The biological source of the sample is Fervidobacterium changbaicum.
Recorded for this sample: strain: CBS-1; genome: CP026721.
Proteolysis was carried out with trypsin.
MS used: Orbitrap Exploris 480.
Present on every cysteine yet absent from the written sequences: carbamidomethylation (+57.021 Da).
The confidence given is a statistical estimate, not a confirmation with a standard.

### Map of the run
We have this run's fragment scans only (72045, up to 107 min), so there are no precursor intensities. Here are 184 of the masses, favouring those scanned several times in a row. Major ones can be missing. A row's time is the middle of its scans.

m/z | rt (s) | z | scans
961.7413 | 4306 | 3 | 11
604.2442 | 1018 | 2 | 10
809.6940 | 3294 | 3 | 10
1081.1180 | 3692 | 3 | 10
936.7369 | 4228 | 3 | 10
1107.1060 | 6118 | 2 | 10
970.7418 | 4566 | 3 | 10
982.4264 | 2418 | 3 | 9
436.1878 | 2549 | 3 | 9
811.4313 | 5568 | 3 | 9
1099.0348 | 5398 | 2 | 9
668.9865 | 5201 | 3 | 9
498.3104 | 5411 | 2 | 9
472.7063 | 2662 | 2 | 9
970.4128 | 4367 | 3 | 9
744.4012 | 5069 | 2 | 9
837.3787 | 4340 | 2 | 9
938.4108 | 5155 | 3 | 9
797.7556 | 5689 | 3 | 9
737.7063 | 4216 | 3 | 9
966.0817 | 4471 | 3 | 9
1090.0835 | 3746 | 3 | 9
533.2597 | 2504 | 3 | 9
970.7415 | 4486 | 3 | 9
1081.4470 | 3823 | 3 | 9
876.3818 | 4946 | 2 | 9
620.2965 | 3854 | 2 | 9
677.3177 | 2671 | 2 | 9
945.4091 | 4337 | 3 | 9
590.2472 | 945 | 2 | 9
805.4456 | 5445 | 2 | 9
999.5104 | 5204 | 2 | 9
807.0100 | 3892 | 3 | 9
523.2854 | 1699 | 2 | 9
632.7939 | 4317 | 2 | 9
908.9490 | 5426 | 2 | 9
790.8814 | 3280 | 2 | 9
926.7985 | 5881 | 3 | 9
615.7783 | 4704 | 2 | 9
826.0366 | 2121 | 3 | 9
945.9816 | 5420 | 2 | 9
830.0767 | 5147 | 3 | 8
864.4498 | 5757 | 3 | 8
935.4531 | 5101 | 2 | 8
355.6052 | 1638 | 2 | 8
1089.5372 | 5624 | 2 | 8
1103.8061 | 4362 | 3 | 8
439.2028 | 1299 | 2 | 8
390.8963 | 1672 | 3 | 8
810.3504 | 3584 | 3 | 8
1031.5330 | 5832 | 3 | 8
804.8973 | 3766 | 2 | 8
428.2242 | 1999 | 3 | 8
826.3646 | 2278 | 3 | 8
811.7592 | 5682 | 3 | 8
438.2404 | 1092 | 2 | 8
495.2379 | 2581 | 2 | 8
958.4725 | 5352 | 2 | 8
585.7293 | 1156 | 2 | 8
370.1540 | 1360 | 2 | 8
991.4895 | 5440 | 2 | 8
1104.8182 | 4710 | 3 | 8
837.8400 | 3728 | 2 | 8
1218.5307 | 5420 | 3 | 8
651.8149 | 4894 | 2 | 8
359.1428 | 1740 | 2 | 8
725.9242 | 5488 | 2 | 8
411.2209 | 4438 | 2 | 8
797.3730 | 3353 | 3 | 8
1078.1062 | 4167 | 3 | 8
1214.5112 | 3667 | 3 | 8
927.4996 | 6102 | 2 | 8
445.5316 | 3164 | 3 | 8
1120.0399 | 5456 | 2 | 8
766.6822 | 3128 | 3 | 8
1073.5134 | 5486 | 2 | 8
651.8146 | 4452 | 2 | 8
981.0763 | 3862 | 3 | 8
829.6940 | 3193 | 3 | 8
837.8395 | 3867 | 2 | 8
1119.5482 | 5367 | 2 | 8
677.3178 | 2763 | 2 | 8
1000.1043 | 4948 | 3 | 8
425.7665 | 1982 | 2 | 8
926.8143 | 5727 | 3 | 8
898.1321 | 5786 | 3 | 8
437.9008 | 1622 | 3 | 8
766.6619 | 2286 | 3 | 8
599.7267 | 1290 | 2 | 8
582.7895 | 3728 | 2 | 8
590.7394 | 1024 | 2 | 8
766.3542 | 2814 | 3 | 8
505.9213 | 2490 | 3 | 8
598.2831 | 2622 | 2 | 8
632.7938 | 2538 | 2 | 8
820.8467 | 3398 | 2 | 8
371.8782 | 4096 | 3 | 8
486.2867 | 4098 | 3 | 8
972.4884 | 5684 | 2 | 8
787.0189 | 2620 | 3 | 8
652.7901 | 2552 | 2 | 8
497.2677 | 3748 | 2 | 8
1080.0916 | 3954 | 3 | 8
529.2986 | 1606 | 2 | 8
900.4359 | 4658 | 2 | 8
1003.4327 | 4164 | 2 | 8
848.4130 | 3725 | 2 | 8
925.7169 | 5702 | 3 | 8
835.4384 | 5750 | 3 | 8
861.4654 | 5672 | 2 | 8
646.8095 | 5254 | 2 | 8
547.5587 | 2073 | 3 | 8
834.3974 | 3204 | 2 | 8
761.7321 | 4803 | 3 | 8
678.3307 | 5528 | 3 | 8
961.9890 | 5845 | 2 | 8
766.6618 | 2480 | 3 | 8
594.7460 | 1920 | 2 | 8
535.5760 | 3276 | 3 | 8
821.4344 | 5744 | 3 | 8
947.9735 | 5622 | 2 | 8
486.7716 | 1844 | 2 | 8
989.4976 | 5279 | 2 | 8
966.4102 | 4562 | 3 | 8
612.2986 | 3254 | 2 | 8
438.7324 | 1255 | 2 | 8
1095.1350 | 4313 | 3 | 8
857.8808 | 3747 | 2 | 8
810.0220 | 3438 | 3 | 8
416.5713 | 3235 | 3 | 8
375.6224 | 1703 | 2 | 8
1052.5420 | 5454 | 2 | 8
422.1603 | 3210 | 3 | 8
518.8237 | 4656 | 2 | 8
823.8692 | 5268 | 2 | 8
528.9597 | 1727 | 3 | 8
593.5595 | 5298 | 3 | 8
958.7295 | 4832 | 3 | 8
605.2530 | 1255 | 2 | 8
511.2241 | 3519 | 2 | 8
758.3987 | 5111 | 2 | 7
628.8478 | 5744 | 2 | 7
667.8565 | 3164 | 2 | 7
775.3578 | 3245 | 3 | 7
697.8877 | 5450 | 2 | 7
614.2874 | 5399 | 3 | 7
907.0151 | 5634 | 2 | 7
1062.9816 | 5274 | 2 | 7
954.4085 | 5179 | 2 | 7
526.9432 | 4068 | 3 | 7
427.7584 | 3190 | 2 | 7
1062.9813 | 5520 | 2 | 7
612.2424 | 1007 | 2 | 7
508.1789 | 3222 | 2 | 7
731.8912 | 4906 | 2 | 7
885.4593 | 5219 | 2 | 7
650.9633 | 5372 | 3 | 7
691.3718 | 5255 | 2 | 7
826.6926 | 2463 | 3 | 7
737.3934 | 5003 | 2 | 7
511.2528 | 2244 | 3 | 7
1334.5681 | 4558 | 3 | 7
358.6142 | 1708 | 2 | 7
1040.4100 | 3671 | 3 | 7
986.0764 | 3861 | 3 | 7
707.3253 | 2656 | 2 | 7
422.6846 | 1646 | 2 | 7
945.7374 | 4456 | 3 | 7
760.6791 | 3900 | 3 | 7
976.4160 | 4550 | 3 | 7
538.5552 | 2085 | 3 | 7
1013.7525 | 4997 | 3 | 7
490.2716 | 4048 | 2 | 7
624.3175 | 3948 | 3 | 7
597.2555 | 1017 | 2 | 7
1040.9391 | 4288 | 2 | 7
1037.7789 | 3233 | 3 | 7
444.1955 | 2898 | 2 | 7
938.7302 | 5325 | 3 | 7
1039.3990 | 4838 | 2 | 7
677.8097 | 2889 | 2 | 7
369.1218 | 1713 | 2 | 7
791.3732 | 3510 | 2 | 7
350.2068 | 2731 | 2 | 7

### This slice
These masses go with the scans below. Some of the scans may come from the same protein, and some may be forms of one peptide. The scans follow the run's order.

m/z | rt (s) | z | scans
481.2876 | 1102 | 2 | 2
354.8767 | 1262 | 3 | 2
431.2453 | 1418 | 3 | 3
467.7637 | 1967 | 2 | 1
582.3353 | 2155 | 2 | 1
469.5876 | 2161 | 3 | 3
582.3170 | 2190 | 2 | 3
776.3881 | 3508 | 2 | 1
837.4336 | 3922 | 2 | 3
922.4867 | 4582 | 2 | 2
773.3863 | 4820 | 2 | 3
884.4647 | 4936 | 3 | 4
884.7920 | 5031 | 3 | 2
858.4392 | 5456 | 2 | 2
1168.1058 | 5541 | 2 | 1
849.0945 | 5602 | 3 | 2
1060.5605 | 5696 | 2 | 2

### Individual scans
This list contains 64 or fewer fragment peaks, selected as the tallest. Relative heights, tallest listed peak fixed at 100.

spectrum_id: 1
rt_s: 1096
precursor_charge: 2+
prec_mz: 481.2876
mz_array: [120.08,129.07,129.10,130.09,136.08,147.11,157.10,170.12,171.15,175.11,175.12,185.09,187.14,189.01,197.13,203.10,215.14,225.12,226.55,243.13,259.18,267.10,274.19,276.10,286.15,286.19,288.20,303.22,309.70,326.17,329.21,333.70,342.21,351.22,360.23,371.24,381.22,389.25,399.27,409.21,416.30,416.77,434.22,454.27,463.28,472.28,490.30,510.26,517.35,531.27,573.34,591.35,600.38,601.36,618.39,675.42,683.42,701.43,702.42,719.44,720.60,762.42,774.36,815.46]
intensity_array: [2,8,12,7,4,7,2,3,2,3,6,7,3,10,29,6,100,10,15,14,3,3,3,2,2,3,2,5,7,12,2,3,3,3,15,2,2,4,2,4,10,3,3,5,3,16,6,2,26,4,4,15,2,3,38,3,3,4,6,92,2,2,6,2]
ID: EITTTLRK (confidence 50%) / ELTTTLRK (confidence 50%)
Protein: Ig-like domain (Group 3) (CBS1_04245, A0ABX5QRR5)
Matched peaks for the first candidate:
y1-18	129.10
y1-17	130.09
y1	147.11
internal TT-18	185.09
internal TT	203.10
a2	215.14
b2-18	225.12
b2	243.13
y4(2+)	259.18
y2-17	286.19
y2	303.22
y5(2+)	309.70
b3-18	326.17
y6-18(2+)	351.22
y6(2+)	360.23
internal TLR	371.24
y3-17	399.27
y3	416.30
y7(2+)	416.77
precursor-18(2+)	472.28
y4	517.35
y5-18	600.38
y5-17	601.36
y5	618.39
y6-18	701.43
y6-17	702.42
y6	719.44
b7	815.46

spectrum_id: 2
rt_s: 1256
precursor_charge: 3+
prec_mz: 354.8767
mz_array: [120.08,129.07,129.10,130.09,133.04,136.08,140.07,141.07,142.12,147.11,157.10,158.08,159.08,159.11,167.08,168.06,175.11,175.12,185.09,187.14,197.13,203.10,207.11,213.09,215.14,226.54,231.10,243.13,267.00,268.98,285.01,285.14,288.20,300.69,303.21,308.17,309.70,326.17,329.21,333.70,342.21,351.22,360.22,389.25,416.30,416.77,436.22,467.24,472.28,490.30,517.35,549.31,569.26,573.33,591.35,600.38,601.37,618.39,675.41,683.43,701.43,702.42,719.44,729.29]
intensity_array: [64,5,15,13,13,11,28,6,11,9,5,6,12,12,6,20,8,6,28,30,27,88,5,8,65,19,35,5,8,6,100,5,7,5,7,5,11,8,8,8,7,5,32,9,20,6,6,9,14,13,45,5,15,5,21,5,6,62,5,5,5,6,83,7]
ID: TEITTTLRK (confidence 99%)
Protein: Ig-like domain (Group 3) (CBS1_04245, A0ABX5QRR5)
Matched peaks:
y1-18	129.10
y1-17	130.09
y1	147.11
internal IT-28	187.14
internal IT-18	197.13
a2	203.10
b2-18	213.09
internal IT	215.14
b2	231.10
internal EI	243.13
y5-18(2+)	300.69
y2	303.21
y5(2+)	309.70
b3-18	326.17
y6-18(2+)	351.22
y6(2+)	360.22
y3	416.30
y7(2+)	416.77
y8-18(2+)	472.28
y4	517.35
y5-18	600.38
y5-17	601.37
y5	618.39
y6-18	701.43
y6	719.44

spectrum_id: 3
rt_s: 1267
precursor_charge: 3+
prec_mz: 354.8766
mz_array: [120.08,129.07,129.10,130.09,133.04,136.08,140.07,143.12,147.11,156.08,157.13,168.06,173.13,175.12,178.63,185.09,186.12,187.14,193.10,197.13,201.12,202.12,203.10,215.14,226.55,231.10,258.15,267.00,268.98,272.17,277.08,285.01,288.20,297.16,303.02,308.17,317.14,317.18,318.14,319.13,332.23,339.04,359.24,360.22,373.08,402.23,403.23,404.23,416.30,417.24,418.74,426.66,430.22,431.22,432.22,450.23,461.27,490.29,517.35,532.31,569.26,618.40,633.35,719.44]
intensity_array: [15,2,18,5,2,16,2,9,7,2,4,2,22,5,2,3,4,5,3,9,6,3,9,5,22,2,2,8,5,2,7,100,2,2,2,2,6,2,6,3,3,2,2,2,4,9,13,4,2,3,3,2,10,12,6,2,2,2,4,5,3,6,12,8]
Same precursor as scan 2 and at about the same time. Recurring here: scan 2's b2, y1, y3, y4, y5, y6 and y6(2+).
ID: TEITTTLRK (confidence 90%)
Protein: Ig-like domain (Group 3) (CBS1_04245, A0ABX5QRR5)
Matched peaks:
y1-18	129.10
y1-17	130.09
y1	147.11
a2	203.10
b2	231.10
y6(2+)	360.22
y3	416.30
y4	517.35
y5	618.40
y6	719.44

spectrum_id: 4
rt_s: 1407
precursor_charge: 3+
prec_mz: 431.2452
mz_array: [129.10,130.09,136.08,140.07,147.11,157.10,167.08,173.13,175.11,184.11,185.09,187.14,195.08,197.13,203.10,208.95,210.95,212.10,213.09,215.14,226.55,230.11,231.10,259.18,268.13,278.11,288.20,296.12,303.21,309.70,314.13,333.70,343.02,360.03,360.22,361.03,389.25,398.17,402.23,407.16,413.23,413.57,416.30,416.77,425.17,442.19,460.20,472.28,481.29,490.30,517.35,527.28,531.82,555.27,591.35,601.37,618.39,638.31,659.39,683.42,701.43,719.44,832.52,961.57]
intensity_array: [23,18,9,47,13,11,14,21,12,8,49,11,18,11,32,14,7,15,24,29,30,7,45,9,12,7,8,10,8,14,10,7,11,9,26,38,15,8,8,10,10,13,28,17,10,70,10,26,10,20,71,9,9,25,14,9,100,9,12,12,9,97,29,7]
Relative to scan 2, this peptide measures about 229.11 Da heavier. The peaks in common include that scan's y2, y3, y4, y5, y5(2+), y6, y6(2+) and y7(2+). Moved by the same mass: that scan's b2 to 460.20 (b4 here).
ID: QTTEITTTLRK (confidence 99%)
Protein: Ig-like domain (Group 3) (CBS1_04245, A0ABX5QRR5)
Matched peaks:
y1-18	129.10
y1-17	130.09
y1	147.11
internal TT-28	175.11
internal TT-18	185.09
internal IT-28	187.14
internal IT-18	197.13
internal TT	203.10
b2-18	212.10
b2-17	213.09
internal IT	215.14
b2	230.11
internal TE	231.10
y4(2+)	259.18
y2	303.21
y5(2+)	309.70
b3-17	314.13
y6(2+)	360.22
y3	416.30
y7(2+)	416.77
b4-18	442.19
b4	460.20
y8-18(2+)	472.28
y8(2+)	481.29
y4	517.35
y9(2+)	531.82
b5-18	555.27
y5-17	601.37
y5	618.39
y6-18	701.43
y6	719.44
y7	832.52
y8	961.57

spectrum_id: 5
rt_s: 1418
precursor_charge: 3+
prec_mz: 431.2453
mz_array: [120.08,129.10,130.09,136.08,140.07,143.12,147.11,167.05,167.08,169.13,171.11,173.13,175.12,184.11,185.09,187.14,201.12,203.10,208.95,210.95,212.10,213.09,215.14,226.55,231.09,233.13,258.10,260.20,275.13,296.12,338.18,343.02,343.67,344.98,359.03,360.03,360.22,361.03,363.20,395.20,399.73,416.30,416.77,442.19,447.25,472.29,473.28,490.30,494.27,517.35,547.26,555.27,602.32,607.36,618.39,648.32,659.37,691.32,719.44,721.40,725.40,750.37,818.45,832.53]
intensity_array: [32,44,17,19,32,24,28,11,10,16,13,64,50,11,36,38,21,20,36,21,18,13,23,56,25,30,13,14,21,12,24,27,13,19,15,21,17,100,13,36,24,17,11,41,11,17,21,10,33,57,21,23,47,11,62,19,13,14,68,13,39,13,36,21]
Same precursor as scan 4 and at about the same time. The peaks in common include that scan's y1, y3, y4, y5, y6, y6(2+), y7 and y7(2+).
ID: QTTEITTTLRK (confidence 99%)
Protein: Ig-like domain (Group 3) (CBS1_04245, A0ABX5QRR5)
Matched peaks:
y1-18	129.10
y1-17	130.09
y1	147.11
b2-18	212.10
b2-17	213.09
y6(2+)	360.22
y3	416.30
y7(2+)	416.77
b4-18	442.19
y8-18(2+)	472.29
y4	517.35
b5-18	555.27
y5	618.39
y6	719.44
y7	832.53

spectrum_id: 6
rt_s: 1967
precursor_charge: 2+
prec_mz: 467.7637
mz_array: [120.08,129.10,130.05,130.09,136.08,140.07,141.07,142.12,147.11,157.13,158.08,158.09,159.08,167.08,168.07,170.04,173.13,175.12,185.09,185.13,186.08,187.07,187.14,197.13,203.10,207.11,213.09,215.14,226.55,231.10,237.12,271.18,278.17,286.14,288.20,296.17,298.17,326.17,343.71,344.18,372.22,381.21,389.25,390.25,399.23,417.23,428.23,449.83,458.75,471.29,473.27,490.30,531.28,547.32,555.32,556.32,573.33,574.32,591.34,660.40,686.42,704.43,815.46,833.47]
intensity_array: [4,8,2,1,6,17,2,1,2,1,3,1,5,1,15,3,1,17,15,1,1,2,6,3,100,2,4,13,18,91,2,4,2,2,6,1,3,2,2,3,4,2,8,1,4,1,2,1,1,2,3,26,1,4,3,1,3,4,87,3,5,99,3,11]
Against scan 3, the neutral mass is about 128.10 Da lighter. Recurring here: that scan's b2. Shifted by that mass, divided by the ion's charge: scan 3's y3 to 288.20 (y2 here), y4 to 389.25 (y3 here), y5 to 490.30 (y4 here), y6 to 591.34 (y5 here), y6(2+) to 296.17 (y5(2+) here).
ID: TEITTTLR (confidence 99%)
Protein: Ig-like domain (Group 3) (CBS1_04245, A0ABX5QRR5)
Matched peaks:
y1-17	158.09
y1	175.12
internal IT-28	187.14
internal IT-18	197.13
a2	203.10
b2-18	213.09
internal IT	215.14
b2	231.10
y2-17	271.18
y2	288.20
y5(2+)	296.17
b3-18	326.17
y6-18(2+)	343.71
b3	344.18
y3-17	372.22
y3	389.25
y7(2+)	417.23
precursor-18(2+)	458.75
y4-17	473.27
y4	490.30
y5-18	573.33
y5-17	574.32
y5	591.34
y6-18	686.42
y6	704.43
y7-18	815.46
y7	833.47

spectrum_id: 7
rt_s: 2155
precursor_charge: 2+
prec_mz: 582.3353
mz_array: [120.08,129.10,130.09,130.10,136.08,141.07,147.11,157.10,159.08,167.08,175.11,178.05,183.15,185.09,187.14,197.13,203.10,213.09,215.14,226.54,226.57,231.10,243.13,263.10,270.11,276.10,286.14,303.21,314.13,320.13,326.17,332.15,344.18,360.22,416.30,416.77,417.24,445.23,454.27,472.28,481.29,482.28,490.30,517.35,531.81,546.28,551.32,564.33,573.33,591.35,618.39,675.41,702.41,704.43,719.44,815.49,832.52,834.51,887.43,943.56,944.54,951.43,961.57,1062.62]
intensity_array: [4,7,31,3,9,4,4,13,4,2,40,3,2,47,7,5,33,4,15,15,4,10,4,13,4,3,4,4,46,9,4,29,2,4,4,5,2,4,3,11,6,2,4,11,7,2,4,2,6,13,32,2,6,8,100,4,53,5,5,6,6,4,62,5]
Compared with scan 2, this peptide measures about 101.05 Da heavier. Shared peaks include scan 2's y1, y2, y3, y4, y5, y6, y6(2+) and y7(2+). Shifted by that mass: that scan's b2 to 332.15 (b3 here).
ID: TTEITTTLRK (confidence 99%)
Protein: Ig-like domain (Group 3) (CBS1_04245, A0ABX5QRR5)
Matched peaks:
y1-18	129.10
y1-17	130.09
y1	147.11
a2	175.11
b2-18	185.09
internal IT-28	187.14
internal IT-18	197.13
b2	203.10
internal TE-18	213.09
internal IT	215.14
internal TE	231.10
internal EI	243.13
y2	303.21
b3-18	314.13
internal TEI-18	326.17
b3	332.15
internal TEI	344.18
y6(2+)	360.22
y3	416.30
y7(2+)	416.77
b4	445.23
y8-18(2+)	472.28
y8(2+)	481.29
y4	517.35
y9(2+)	531.81
b5	546.28
precursor-18(2+)	573.33
y5	618.39
y6-17	702.41
y6	719.44
y7-17	815.49
y7	832.52
y8-18	943.56
y8-17	944.54
y8	961.57
y9	1062.62

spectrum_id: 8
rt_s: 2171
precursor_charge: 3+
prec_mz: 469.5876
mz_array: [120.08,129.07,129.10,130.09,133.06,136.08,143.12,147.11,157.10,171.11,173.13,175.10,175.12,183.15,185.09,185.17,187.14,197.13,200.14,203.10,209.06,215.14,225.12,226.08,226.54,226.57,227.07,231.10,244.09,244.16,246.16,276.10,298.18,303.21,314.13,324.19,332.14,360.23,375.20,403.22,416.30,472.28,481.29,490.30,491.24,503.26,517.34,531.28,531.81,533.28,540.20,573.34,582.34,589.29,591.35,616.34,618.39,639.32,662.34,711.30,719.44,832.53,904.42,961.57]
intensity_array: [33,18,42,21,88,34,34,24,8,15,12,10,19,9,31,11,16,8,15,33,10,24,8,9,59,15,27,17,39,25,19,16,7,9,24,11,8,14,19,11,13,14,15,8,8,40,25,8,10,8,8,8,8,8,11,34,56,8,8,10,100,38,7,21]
Compared with scan 5, the neutral mass is about 115.03 Da heavier. The peaks in common include that scan's y1, y3, y4, y5, y6, y6(2+) and y7.
ID: DQTTEITTTLRK (confidence 99%)
Protein: Ig-like domain (Group 3) (CBS1_04245, A0ABX5QRR5)
Matched peaks:
y1-18	129.10
y1-17	130.09
y1	147.11
y3-17(2+)	200.14
b2-18	226.08
b2-17	227.07
b2	244.09
y2	303.21
internal TTE-18	314.13
internal TTE	332.14
y6(2+)	360.23
y3	416.30
y8-18(2+)	472.28
y8(2+)	481.29
y4	517.34
y9(2+)	531.81
y10-18(2+)	573.34
y10(2+)	582.34
y5	618.39
y6	719.44
y7	832.53
y8	961.57

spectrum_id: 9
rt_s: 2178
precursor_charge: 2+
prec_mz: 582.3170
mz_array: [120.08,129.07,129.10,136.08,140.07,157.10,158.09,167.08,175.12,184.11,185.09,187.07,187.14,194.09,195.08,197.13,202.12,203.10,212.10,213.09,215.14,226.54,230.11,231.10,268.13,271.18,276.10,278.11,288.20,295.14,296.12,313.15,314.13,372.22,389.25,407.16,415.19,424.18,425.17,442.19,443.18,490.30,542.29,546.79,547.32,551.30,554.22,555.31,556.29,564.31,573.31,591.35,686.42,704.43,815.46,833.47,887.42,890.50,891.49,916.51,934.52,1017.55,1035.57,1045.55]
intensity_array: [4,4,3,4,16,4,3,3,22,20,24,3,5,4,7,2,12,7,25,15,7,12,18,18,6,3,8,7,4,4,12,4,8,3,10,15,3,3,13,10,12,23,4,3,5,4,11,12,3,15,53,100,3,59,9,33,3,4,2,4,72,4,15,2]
Against scan 4, this peptide measures about 128.09 Da lighter. Recurring here: that scan's b2. Shifted by that mass: scan 4's y2 to 175.12 (y1 here), y3 to 288.20 (y2 here), y4 to 389.25 (y3 here), y5 to 490.30 (y4 here), y6 to 591.35 (y5 here).
ID: QTTEITTTLR (confidence 99%)
Protein: Ig-like domain (Group 3) (CBS1_04245, A0ABX5QRR5)
Matched peaks:
y1-17	158.09
y1	175.12
internal TT-18	185.09
internal IT-28	187.14
internal IT-18	197.13
a2	202.12
internal TT	203.10
b2-18	212.10
b2-17	213.09
internal IT	215.14
b2	230.11
internal TE	231.10
y2-17	271.18
y2	288.20
b3-18	313.15
b3-17	314.13
y3-17	372.22
y3	389.25
b4-18	442.19
b4-17	443.18
y4	490.30
precursor-18(2+)	573.31
y5	591.35
y6-18	686.42
y6	704.43
y7-18	815.46
y7	833.47
y8-18	916.51
y8	934.52
y9-18	1017.55
y9	1035.57

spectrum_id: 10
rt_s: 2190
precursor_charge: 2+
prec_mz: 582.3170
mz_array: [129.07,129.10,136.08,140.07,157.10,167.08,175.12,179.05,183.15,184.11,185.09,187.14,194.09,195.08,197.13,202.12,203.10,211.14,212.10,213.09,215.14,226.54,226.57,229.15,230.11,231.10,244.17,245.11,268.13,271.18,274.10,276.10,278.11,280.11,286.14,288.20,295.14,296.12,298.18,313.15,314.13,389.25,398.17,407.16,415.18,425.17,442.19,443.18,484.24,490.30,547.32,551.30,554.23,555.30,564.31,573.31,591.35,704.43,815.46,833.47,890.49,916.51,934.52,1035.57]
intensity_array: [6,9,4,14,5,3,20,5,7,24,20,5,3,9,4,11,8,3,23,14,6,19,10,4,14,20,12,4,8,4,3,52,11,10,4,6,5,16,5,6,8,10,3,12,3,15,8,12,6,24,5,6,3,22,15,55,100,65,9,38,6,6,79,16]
Same precursor as scan 9 and at about the same time. The peaks in common include that scan's y2, y3, y4, y5, y6, y7, y8 and y9.
ID: QTTEITTTLR (confidence 99%)
Protein: Ig-like domain (Group 3) (CBS1_04245, A0ABX5QRR5)
Matched peaks:
y1	175.12
internal TT-18	185.09
internal IT-28	187.14
internal IT-18	197.13
a2	202.12
internal TT	203.10
b2-18	212.10
b2-17	213.09
internal IT	215.14
b2	230.11
internal TE	231.10
y2-17	271.18
y2	288.20
b3-18	313.15
b3-17	314.13
y3	389.25
b4-18	442.19
b4-17	443.18
y4	490.30
precursor-18(2+)	573.31
y5	591.35
y6	704.43
y7-18	815.46
y7	833.47
y8-18	916.51
y8	934.52
y9	1035.57

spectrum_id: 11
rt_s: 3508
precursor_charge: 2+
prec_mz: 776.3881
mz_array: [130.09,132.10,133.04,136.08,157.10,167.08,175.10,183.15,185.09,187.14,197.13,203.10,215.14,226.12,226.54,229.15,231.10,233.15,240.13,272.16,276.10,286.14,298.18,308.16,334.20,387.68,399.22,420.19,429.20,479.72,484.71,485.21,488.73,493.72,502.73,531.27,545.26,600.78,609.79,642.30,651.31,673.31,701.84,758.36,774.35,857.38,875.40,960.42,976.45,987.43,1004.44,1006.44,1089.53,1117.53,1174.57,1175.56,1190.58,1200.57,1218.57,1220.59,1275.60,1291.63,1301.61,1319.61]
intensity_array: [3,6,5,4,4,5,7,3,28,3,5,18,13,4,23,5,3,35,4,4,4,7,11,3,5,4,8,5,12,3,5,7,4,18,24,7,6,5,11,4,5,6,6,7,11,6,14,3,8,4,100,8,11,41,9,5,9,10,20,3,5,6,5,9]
ID: CLRDQTTEITTTL (confidence 99%)
Protein: Ig-like domain (Group 3) (CBS1_04245, A0ABX5QRR5)
Matched peaks:
y1	132.10
a1	133.04
internal TT-18	185.09
internal TT	203.10
y2-18	215.14
internal TE	231.10
y2	233.15
y3	334.20
b6(2+)	387.68
b7-18(2+)	429.20
b8-18(2+)	493.72
b8(2+)	502.73
b10-18(2+)	600.78
b10(2+)	609.79
b11-18(2+)	651.31
b5	673.31
b12-18(2+)	701.84
b6	774.35
b7-18	857.38
b7	875.40
a8	976.45
b8	1004.44
a9	1089.53
b9	1117.53
a10	1190.58
b10-18	1200.57
b10	1218.57
a11	1291.63
b11-18	1301.61
b11	1319.61

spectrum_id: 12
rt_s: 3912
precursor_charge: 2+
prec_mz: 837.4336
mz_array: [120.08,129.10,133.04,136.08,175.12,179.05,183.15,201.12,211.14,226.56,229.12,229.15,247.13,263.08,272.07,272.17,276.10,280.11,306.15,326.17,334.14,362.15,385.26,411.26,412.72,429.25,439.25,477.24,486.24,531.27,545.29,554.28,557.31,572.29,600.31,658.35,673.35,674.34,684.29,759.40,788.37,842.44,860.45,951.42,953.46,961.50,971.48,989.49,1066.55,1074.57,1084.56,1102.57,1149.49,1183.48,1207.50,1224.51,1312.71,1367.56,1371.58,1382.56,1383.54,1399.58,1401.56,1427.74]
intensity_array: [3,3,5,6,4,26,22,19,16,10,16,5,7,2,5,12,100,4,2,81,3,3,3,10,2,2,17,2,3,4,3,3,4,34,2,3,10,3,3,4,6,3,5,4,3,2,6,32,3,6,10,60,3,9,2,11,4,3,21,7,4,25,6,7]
ID: KASAAQTTTEIPIDID (confidence 99%)
Protein: Ig-like domain (Group 3) (CBS1_04245, A0ABX5QRR5)
Matched peaks:
y2-18	229.12
y2	247.13
internal PID	326.17
y3	362.15
b5	429.25
internal IPID	439.25
b10-18(2+)	486.24
y5-18	554.28
b6	557.31
y5	572.29
b12(2+)	600.31
b7	658.35
b8	759.40
b9-18	842.44
b9	860.45
a10	961.50
b10-18	971.48
b10	989.49
a11	1074.57
b11-18	1084.56
b11	1102.57
b13	1312.71
b14	1427.74

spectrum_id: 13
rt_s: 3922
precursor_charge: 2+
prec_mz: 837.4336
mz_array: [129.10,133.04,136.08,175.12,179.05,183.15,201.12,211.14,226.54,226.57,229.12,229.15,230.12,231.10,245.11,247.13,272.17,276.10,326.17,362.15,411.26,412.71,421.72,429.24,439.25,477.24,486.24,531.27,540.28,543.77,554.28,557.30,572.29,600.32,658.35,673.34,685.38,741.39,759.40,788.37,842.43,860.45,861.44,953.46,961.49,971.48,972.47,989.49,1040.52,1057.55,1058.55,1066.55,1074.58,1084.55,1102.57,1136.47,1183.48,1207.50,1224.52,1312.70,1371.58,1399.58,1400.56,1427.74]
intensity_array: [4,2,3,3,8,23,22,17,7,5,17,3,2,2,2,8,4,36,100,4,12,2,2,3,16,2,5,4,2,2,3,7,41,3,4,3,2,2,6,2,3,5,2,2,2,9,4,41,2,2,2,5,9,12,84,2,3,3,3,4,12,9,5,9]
The same precursor as scan 12 and at about the same time. Shared peaks include that scan's b10, b11, b12(2+), b13, b14, y2, y3 and y5.
ID: KASAAQTTTEIPIDID (confidence 99%)
Protein: Ig-like domain (Group 3) (CBS1_04245, A0ABX5QRR5)
Matched peaks:
internal IP-28	183.15
internal IP	211.14
y2-18	229.12
internal TE	231.10
y2	247.13
internal PID	326.17
y3	362.15
b9-18(2+)	421.72
b5	429.24
internal IPID	439.25
b10-18(2+)	486.24
b6-17	540.28
y5-18	554.28
b6	557.30
y5	572.29
b12(2+)	600.32
b7	658.35
y6	685.38
b8-18	741.39
b8	759.40
b9-18	842.43
b9	860.45
a10	961.49
b10-18	971.48
b10-17	972.47
b10	989.49
a11	1074.58
b11-18	1084.55
b11	1102.57
b13	1312.70
b14	1427.74

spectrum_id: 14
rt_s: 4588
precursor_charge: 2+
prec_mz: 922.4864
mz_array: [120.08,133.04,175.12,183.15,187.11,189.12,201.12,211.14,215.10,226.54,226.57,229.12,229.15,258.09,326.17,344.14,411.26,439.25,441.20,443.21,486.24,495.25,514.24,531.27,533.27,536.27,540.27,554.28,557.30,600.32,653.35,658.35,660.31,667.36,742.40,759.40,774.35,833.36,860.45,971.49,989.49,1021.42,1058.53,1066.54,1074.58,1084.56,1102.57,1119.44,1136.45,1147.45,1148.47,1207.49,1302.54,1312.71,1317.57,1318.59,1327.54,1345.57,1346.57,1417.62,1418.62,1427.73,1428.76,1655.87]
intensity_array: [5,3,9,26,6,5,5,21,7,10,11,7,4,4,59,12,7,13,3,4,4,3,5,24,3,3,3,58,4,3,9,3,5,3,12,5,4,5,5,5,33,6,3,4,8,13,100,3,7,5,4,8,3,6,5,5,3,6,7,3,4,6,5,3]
Relative to scan 12, this peptide measures about 170.11 Da heavier. Recurring here: that scan's b7, b8, b9, b10, b11, b12(2+), b13 and b14. Moved by the same mass: scan 12's y5 to 742.40 (y7 here).
ID: KASAAQTTTEIPIDIDVA (confidence 99%)
Protein: Ig-like domain (Group 3) (CBS1_04245, A0ABX5QRR5)
Matched peaks:
y2	189.12
internal PID	326.17
internal DID	344.14
internal IPID	439.25
internal DIDV	443.21
b10-18(2+)	486.24
b10(2+)	495.25
y5-18	514.24
internal PIDID	554.28
b6	557.30
b12(2+)	600.32
internal PIDIDV	653.35
b7	658.35
y7	742.40
b8	759.40
b9	860.45
b10-18	971.49
b10	989.49
a11	1074.58
b11-18	1084.56
b11	1102.57
b13	1312.71
b14	1427.73

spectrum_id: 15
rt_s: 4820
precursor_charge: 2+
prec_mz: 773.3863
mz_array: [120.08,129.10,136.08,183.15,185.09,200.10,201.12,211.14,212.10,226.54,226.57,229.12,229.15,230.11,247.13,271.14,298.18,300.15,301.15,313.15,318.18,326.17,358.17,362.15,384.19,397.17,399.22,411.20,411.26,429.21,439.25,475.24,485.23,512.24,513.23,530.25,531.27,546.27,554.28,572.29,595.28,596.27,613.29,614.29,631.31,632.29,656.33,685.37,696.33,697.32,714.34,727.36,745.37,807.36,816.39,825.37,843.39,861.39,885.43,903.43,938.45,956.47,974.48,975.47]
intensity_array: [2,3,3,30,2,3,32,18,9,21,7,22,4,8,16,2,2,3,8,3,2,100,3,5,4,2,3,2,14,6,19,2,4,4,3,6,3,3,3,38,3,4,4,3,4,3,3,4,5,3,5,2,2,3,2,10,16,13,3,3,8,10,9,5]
Relative to scan 12, this peptide measures about 128.09 Da lighter. Recurring here: scan 12's y2, y3 and y5. Shifted by that mass: scan 12's b5 to 301.15 (b4 here), b6 to 429.21 (b5 here), b7 to 530.25 (b6 here), b8 to 631.31 (b7 here), b10 to 861.39 (b9 here).
ID: ASAAQTTTEIPIDID (confidence 99%)
Protein: Ig-like domain (Group 3) (CBS1_04245, A0ABX5QRR5)
Matched peaks:
b3-18	212.10
y2-18	229.12
b3	230.11
y2	247.13
internal AAQ	271.14
b4	301.15
internal PID	326.17
internal SAAQ	358.17
y3	362.15
b5-18	411.20
b5	429.21
internal IPID	439.25
y4	475.24
b6-18	512.24
b6-17	513.23
b6	530.25
y5-18	554.28
y5	572.29
b7-18	613.29
b7-17	614.29
b7	631.31
y6	685.37
b8-18	714.34
b9-18	843.39
b9	861.39
b10-18	956.47
b10	974.48

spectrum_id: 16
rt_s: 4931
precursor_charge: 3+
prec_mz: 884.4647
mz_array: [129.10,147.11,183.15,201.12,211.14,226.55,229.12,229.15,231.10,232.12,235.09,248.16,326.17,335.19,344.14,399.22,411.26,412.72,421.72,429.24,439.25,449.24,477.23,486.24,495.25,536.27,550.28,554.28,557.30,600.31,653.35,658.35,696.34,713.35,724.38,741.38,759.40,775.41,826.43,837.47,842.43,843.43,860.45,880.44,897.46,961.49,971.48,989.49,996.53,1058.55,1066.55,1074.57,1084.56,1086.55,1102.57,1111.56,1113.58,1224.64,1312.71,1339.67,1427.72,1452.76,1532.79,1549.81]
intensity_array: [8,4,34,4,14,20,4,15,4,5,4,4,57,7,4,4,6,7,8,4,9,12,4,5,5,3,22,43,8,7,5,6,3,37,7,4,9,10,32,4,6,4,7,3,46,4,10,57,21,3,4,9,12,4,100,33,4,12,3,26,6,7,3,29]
Compared with scan 14, this peptide measures about 807.41 Da heavier. Shared peaks include scan 14's b7, b8, b9, b10, b10(2+), b11, b12(2+) and b13. Shifted by that mass: scan 14's y2 to 996.53 (y9 here), y7 to 1549.81 (y14 here).
ID: KASAAQTTTEIPIDIDVALYTNSTK (confidence 99%)
Protein: Ig-like domain (Group 3) (CBS1_04245, A0ABX5QRR5)
Matched peaks:
y1-18	129.10
y1	147.11
internal IP-28	183.15
internal ID-28	201.12
internal IP	211.14
internal ID	229.12
internal TE	231.10
y2	248.16
internal PID	326.17
y3	335.19
internal DID	344.14
internal IDVA	399.22
b9-18(2+)	421.72
b5	429.24
internal IPID	439.25
y4	449.24
b10-18(2+)	486.24
b10(2+)	495.25
y5	550.28
internal PIDID	554.28
b6	557.30
b12(2+)	600.31
internal PIDIDV	653.35
b7	658.35
y6	713.35
b8-18	741.38
b8	759.40
y14(2+)	775.41
y7	826.43
b9-18	842.43
b9-17	843.43
b9	860.45
y8-17	880.44
y8	897.46
a10	961.49
b10-18	971.48
b10	989.49
y9	996.53
a11	1074.57
b11-18	1084.56
b11	1102.57
y10	1111.56
y11	1224.64
b13	1312.71
y12	1339.67
y13	1452.76
y14-17	1532.79
y14	1549.81

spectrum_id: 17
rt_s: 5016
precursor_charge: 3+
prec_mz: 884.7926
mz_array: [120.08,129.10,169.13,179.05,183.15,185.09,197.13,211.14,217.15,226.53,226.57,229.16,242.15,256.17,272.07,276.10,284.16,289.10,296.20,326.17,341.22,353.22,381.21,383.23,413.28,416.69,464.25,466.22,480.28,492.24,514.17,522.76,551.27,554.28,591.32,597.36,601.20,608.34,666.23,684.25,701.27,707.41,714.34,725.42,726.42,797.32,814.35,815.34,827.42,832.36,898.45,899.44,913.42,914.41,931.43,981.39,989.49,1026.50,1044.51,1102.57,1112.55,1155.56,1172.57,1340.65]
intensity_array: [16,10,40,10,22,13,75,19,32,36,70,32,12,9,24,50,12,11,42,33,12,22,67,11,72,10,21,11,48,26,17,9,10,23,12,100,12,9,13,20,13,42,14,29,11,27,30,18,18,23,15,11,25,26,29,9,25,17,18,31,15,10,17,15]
Compared with scan 16, this peptide measures about 0.98 Da heavier. Recurring here: scan 16's b10 and b11. Shifted by that mass: scan 16's y5 to 551.27, y6 to 714.34, y7 to 827.42, y8 to 898.45, y10 to 1112.55.
ID: KASAAQTTTEIPIDIDVALYTN(+0.98)STK (confidence 60%)
Protein: Ig-like domain (Group 3) (CBS1_04245, A0ABX5QRR5), if the peptide is right
Matched peaks:
y1-18	129.10
y5	551.27
b12-18(2+)	591.32
y6	714.34
y7	827.42
y8	898.45
b10	989.49
b11	1102.57
y10	1112.55
y12	1340.65

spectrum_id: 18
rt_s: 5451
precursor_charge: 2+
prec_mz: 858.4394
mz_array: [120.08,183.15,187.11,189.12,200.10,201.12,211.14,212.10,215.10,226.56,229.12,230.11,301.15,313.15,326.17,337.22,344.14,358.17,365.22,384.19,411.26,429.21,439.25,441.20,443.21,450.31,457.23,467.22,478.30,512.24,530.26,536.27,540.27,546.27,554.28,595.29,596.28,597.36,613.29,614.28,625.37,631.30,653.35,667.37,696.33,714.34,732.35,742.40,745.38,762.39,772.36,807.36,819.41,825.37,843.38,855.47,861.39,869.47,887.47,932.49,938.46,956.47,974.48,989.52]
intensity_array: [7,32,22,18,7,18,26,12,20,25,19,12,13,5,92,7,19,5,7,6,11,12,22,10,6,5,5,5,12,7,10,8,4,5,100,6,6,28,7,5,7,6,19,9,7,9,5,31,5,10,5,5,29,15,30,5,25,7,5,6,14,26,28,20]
Compared with scan 14, this peptide measures about 128.09 Da lighter. The peaks in common include that scan's y2 and y7. Moved by the same mass: scan 14's b6 to 429.21 (b5 here), b7 to 530.26 (b6 here), b8 to 631.30 (b7 here), b9 to 732.35 (b8 here), b10 to 861.39 (b9 here).
ID: ASAAQTTTEIPIDIDVA (confidence 99%)
Protein: Ig-like domain (Group 3) (CBS1_04245, A0ABX5QRR5)
Matched peaks:
y2	189.12
b3-18	212.10
b3	230.11
b4	301.15
internal PID	326.17
internal DID	344.14
internal SAAQ	358.17
b5	429.21
internal IPID	439.25
internal DIDV	443.21
internal IDID	457.23
b6-18	512.24
b6	530.26
internal PIDID	554.28
b7-18	613.29
b7-17	614.28
b7	631.30
internal PIDIDV	653.35
b8-18	714.34
b8	732.35
y7	742.40
b9-18	843.38
b9	861.39
b10-18	956.47
b10	974.48

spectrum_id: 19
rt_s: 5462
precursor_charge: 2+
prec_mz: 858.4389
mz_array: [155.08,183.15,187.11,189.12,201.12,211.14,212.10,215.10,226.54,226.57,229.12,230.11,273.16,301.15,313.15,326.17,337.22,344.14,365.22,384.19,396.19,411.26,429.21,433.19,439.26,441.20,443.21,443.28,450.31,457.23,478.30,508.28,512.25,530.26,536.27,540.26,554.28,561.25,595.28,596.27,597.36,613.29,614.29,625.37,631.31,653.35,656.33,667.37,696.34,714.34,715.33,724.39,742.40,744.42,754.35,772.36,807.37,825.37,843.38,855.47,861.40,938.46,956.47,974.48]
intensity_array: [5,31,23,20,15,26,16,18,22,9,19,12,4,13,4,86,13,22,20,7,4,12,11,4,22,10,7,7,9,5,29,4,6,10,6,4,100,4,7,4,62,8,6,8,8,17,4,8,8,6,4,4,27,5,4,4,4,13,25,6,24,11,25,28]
The same precursor as scan 18 and at about the same time. Recurring here: scan 18's b4, b5, b6, b7, b9, b10, y2 and y7.
ID: ASAAQTTTEIPIDIDVA (confidence 99%)
Protein: Ig-like domain (Group 3) (CBS1_04245, A0ABX5QRR5)
Matched peaks:
y2	189.12
b3-18	212.10
b3	230.11
a4	273.16
b4	301.15
internal PID	326.17
internal DID	344.14
b5	429.21
internal TTTE	433.19
internal IPID	439.26
internal DIDV	443.21
internal IDID	457.23
b6-18	512.25
b6	530.26
internal PIDID	554.28
b7-18	613.29
b7	631.31
internal PIDIDV	653.35
b8-18	714.34
y7-18	724.39
y7	742.40
b9-18	843.38
b9	861.40
b10-18	956.47
b10	974.48

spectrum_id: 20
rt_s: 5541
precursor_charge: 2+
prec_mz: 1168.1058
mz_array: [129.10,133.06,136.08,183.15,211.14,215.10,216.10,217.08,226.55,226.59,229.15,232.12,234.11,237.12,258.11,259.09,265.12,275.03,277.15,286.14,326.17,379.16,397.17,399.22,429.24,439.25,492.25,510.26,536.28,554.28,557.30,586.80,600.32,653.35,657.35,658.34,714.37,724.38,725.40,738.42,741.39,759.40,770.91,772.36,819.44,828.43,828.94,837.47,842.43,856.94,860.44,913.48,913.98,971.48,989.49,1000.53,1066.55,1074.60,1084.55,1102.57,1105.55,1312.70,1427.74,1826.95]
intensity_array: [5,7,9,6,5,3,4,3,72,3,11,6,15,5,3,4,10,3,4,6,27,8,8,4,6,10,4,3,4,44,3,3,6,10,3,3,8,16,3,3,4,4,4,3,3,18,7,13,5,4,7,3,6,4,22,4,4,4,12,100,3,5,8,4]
Compared with scan 16, the neutral mass is about 316.18 Da lighter. Recurring here: that scan's b5, b6, b8, b9, b10, b11, b12(2+) and b13. Moved by the same mass: that scan's y4 to 133.06 (y1 here), y5 to 234.11 (y2 here), y6 to 397.17 (y3 here), y7 to 510.26 (y4 here).
ID: KASAAQTTTEIPIDIDVALYTN (confidence 99%)
Protein: Ig-like domain (Group 3) (CBS1_04245, A0ABX5QRR5)
Matched peaks:
y1	133.06
immonium Y	136.08
internal IP-28	183.15
internal IP	211.14
internal DV	215.10
y2-18	216.10
y2-17	217.08
y2	234.11
internal YT-28	237.12
internal YT	265.12
internal LY	277.15
internal DVA	286.14
internal PID	326.17
y3-18	379.16
y3	397.17
internal IDVA	399.22
b5	429.24
internal IPID	439.25
y4-18	492.25
y4	510.26
internal PIDID	554.28
b6	557.30
b12(2+)	600.32
internal PIDIDV	653.35
b14(2+)	714.37
b8-18	741.39
b8	759.40
b15(2+)	770.91
b16(2+)	828.43
b9-18	842.43
b9	860.44
b18(2+)	913.48
b18(2+) 13C	913.98
b10-18	971.48
b10	989.49
b11-18	1084.55
b11	1102.57
b13	1312.70
b14	1427.74

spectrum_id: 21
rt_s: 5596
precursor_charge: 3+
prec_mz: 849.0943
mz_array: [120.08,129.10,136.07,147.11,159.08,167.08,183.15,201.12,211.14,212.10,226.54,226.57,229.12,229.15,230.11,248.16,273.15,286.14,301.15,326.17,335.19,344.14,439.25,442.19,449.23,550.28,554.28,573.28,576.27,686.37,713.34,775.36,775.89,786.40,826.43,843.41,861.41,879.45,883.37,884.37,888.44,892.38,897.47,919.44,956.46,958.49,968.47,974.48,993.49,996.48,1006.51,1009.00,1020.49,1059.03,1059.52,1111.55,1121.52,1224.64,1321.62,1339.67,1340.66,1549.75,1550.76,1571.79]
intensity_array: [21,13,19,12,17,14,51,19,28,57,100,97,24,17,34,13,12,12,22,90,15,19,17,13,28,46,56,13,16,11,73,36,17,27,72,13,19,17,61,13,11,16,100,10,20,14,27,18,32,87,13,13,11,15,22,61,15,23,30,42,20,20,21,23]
ID: none found

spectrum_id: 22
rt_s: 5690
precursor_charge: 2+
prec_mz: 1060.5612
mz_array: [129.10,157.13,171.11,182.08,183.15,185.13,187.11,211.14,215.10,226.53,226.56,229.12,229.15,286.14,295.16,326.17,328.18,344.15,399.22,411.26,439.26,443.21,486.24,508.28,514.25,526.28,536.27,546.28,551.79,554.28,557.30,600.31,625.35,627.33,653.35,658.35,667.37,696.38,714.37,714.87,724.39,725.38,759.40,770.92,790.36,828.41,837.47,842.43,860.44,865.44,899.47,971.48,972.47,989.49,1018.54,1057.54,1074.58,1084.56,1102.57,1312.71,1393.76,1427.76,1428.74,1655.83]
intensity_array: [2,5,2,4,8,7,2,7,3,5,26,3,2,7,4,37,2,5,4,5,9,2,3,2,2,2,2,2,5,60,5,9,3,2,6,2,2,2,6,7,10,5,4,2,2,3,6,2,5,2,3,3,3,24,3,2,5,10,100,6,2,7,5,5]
Against scan 20, this peptide measures about 215.09 Da lighter. The peaks in common include that scan's b9, b10, b11, b12(2+), b13, b14(2+), b15(2+) and b16(2+). Shifted by that mass: scan 20's y3 to 182.08 (y1 here), y4 to 295.16 (y2 here).
ID: KASAAQTTTEIPIDIDVALY (confidence 99%)
Protein: Ig-like domain (Group 3) (CBS1_04245, A0ABX5QRR5)
Matched peaks:
internal AL-28	157.13
internal VA	171.11
y1	182.08
internal IP-28	183.15
internal AL	185.13
internal DV-28	187.11
internal IP	211.14
internal DV	215.10
internal ID	229.12
internal DVA	286.14
y2	295.16
internal PID	326.17
internal IDV	328.18
internal DID	344.15
internal IDVA	399.22
internal IPID	439.26
internal DIDV	443.21
b10-18(2+)	486.24
b11(2+)	551.79
internal PIDID	554.28
b6	557.30
b12(2+)	600.31
internal PIDIDV	653.35
b7	658.35
b14(2+)	714.37
b14(2+) 13C	714.87
b8	759.40
b15(2+)	770.92
b16(2+)	828.41
b9-18	842.43
b9	860.44
b10-18	971.48
b10-17	972.47
b10	989.49
y9	1018.54
a11	1074.58
b11-18	1084.56
b11	1102.57
b13	1312.71
b16	1655.83

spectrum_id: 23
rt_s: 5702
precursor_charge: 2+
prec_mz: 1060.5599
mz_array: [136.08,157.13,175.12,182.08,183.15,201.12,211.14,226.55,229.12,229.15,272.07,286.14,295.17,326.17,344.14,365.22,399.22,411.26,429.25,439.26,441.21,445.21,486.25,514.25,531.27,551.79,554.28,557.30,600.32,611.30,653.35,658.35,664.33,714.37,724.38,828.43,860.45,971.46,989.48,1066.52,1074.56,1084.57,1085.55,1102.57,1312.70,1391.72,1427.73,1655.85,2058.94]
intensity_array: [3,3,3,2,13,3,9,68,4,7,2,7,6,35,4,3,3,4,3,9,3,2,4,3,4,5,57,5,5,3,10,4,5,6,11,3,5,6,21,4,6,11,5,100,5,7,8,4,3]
The same precursor as scan 22 and at about the same time. The peaks in common include that scan's b11(2+), b12(2+), b13, b14(2+), b16, b16(2+), y1 and y2.
ID: KASAAQTTTEIPIDIDVALY (confidence 99%)
Protein: Ig-like domain (Group 3) (CBS1_04245, A0ABX5QRR5)
Matched peaks:
immonium Y	136.08
y1	182.08
internal IP-28	183.15
internal ID-28	201.12
internal IP	211.14
internal ID	229.12
internal DVA	286.14
y2	295.17
internal PID	326.17
internal DID	344.14
b5	429.25
internal IPID	439.26
b10-18(2+)	486.25
b11(2+)	551.79
internal PIDID	554.28
b6	557.30
b12(2+)	600.32
internal PIDIDV	653.35
b7	658.35
b14(2+)	714.37
b16(2+)	828.43
b9	860.45
b10-18	971.46
b10	989.48
b11-18	1084.57
b11-17	1085.55
b11	1102.57
b13	1312.70
b14	1427.73
b16	1655.85

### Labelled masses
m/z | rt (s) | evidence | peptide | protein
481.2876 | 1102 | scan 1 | EITTTLRK (I or L uncertain) | Ig-like domain (Group 3) (A0ABX5QRR5)
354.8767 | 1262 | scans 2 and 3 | TEITTTLRK | Ig-like domain (Group 3) (A0ABX5QRR5)
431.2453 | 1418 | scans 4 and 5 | QTTEITTTLRK | Ig-like domain (Group 3) (A0ABX5QRR5)
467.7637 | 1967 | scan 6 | TEITTTLR | Ig-like domain (Group 3) (A0ABX5QRR5)
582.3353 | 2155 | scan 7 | TTEITTTLRK | Ig-like domain (Group 3) (A0ABX5QRR5)
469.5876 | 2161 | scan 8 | DQTTEITTTLRK | Ig-like domain (Group 3) (A0ABX5QRR5)
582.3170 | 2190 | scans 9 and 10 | QTTEITTTLR | Ig-like domain (Group 3) (A0ABX5QRR5)
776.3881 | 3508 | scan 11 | CLRDQTTEITTTL | Ig-like domain (Group 3) (A0ABX5QRR5)
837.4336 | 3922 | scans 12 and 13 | KASAAQTTTEIPIDID | Ig-like domain (Group 3) (A0ABX5QRR5)
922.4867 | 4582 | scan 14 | KASAAQTTTEIPIDIDVA | Ig-like domain (Group 3) (A0ABX5QRR5)
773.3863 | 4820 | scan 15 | ASAAQTTTEIPIDID | Ig-like domain (Group 3) (A0ABX5QRR5)
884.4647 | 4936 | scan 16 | KASAAQTTTEIPIDIDVALYTNSTK | Ig-like domain (Group 3) (A0ABX5QRR5)
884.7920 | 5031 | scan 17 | KASAAQTTTEIPIDIDVALYTN(+0.98)STK (uncertain) | Ig-like domain (Group 3) (A0ABX5QRR5), if the peptide is right
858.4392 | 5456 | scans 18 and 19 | ASAAQTTTEIPIDIDVA | Ig-like domain (Group 3) (A0ABX5QRR5)
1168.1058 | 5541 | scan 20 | KASAAQTTTEIPIDIDVALYTN | Ig-like domain (Group 3) (A0ABX5QRR5)
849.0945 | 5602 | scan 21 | unassigned | -
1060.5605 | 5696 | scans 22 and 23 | KASAAQTTTEIPIDIDVALY | Ig-like domain (Group 3) (A0ABX5QRR5)

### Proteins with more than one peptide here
- Scans 1, 2, 3, 4, 5, 6, 7, 8, 9, 10, 11, 12, 13, 14, 15, 16, 18, 19, 20, 22 and 23: 15 peptides of Ig-like domain (Group 3) (CBS1_04245, A0ABX5QRR5). These scans cover residues 191-229 of its 656 residues. Scan 17 may belong here too.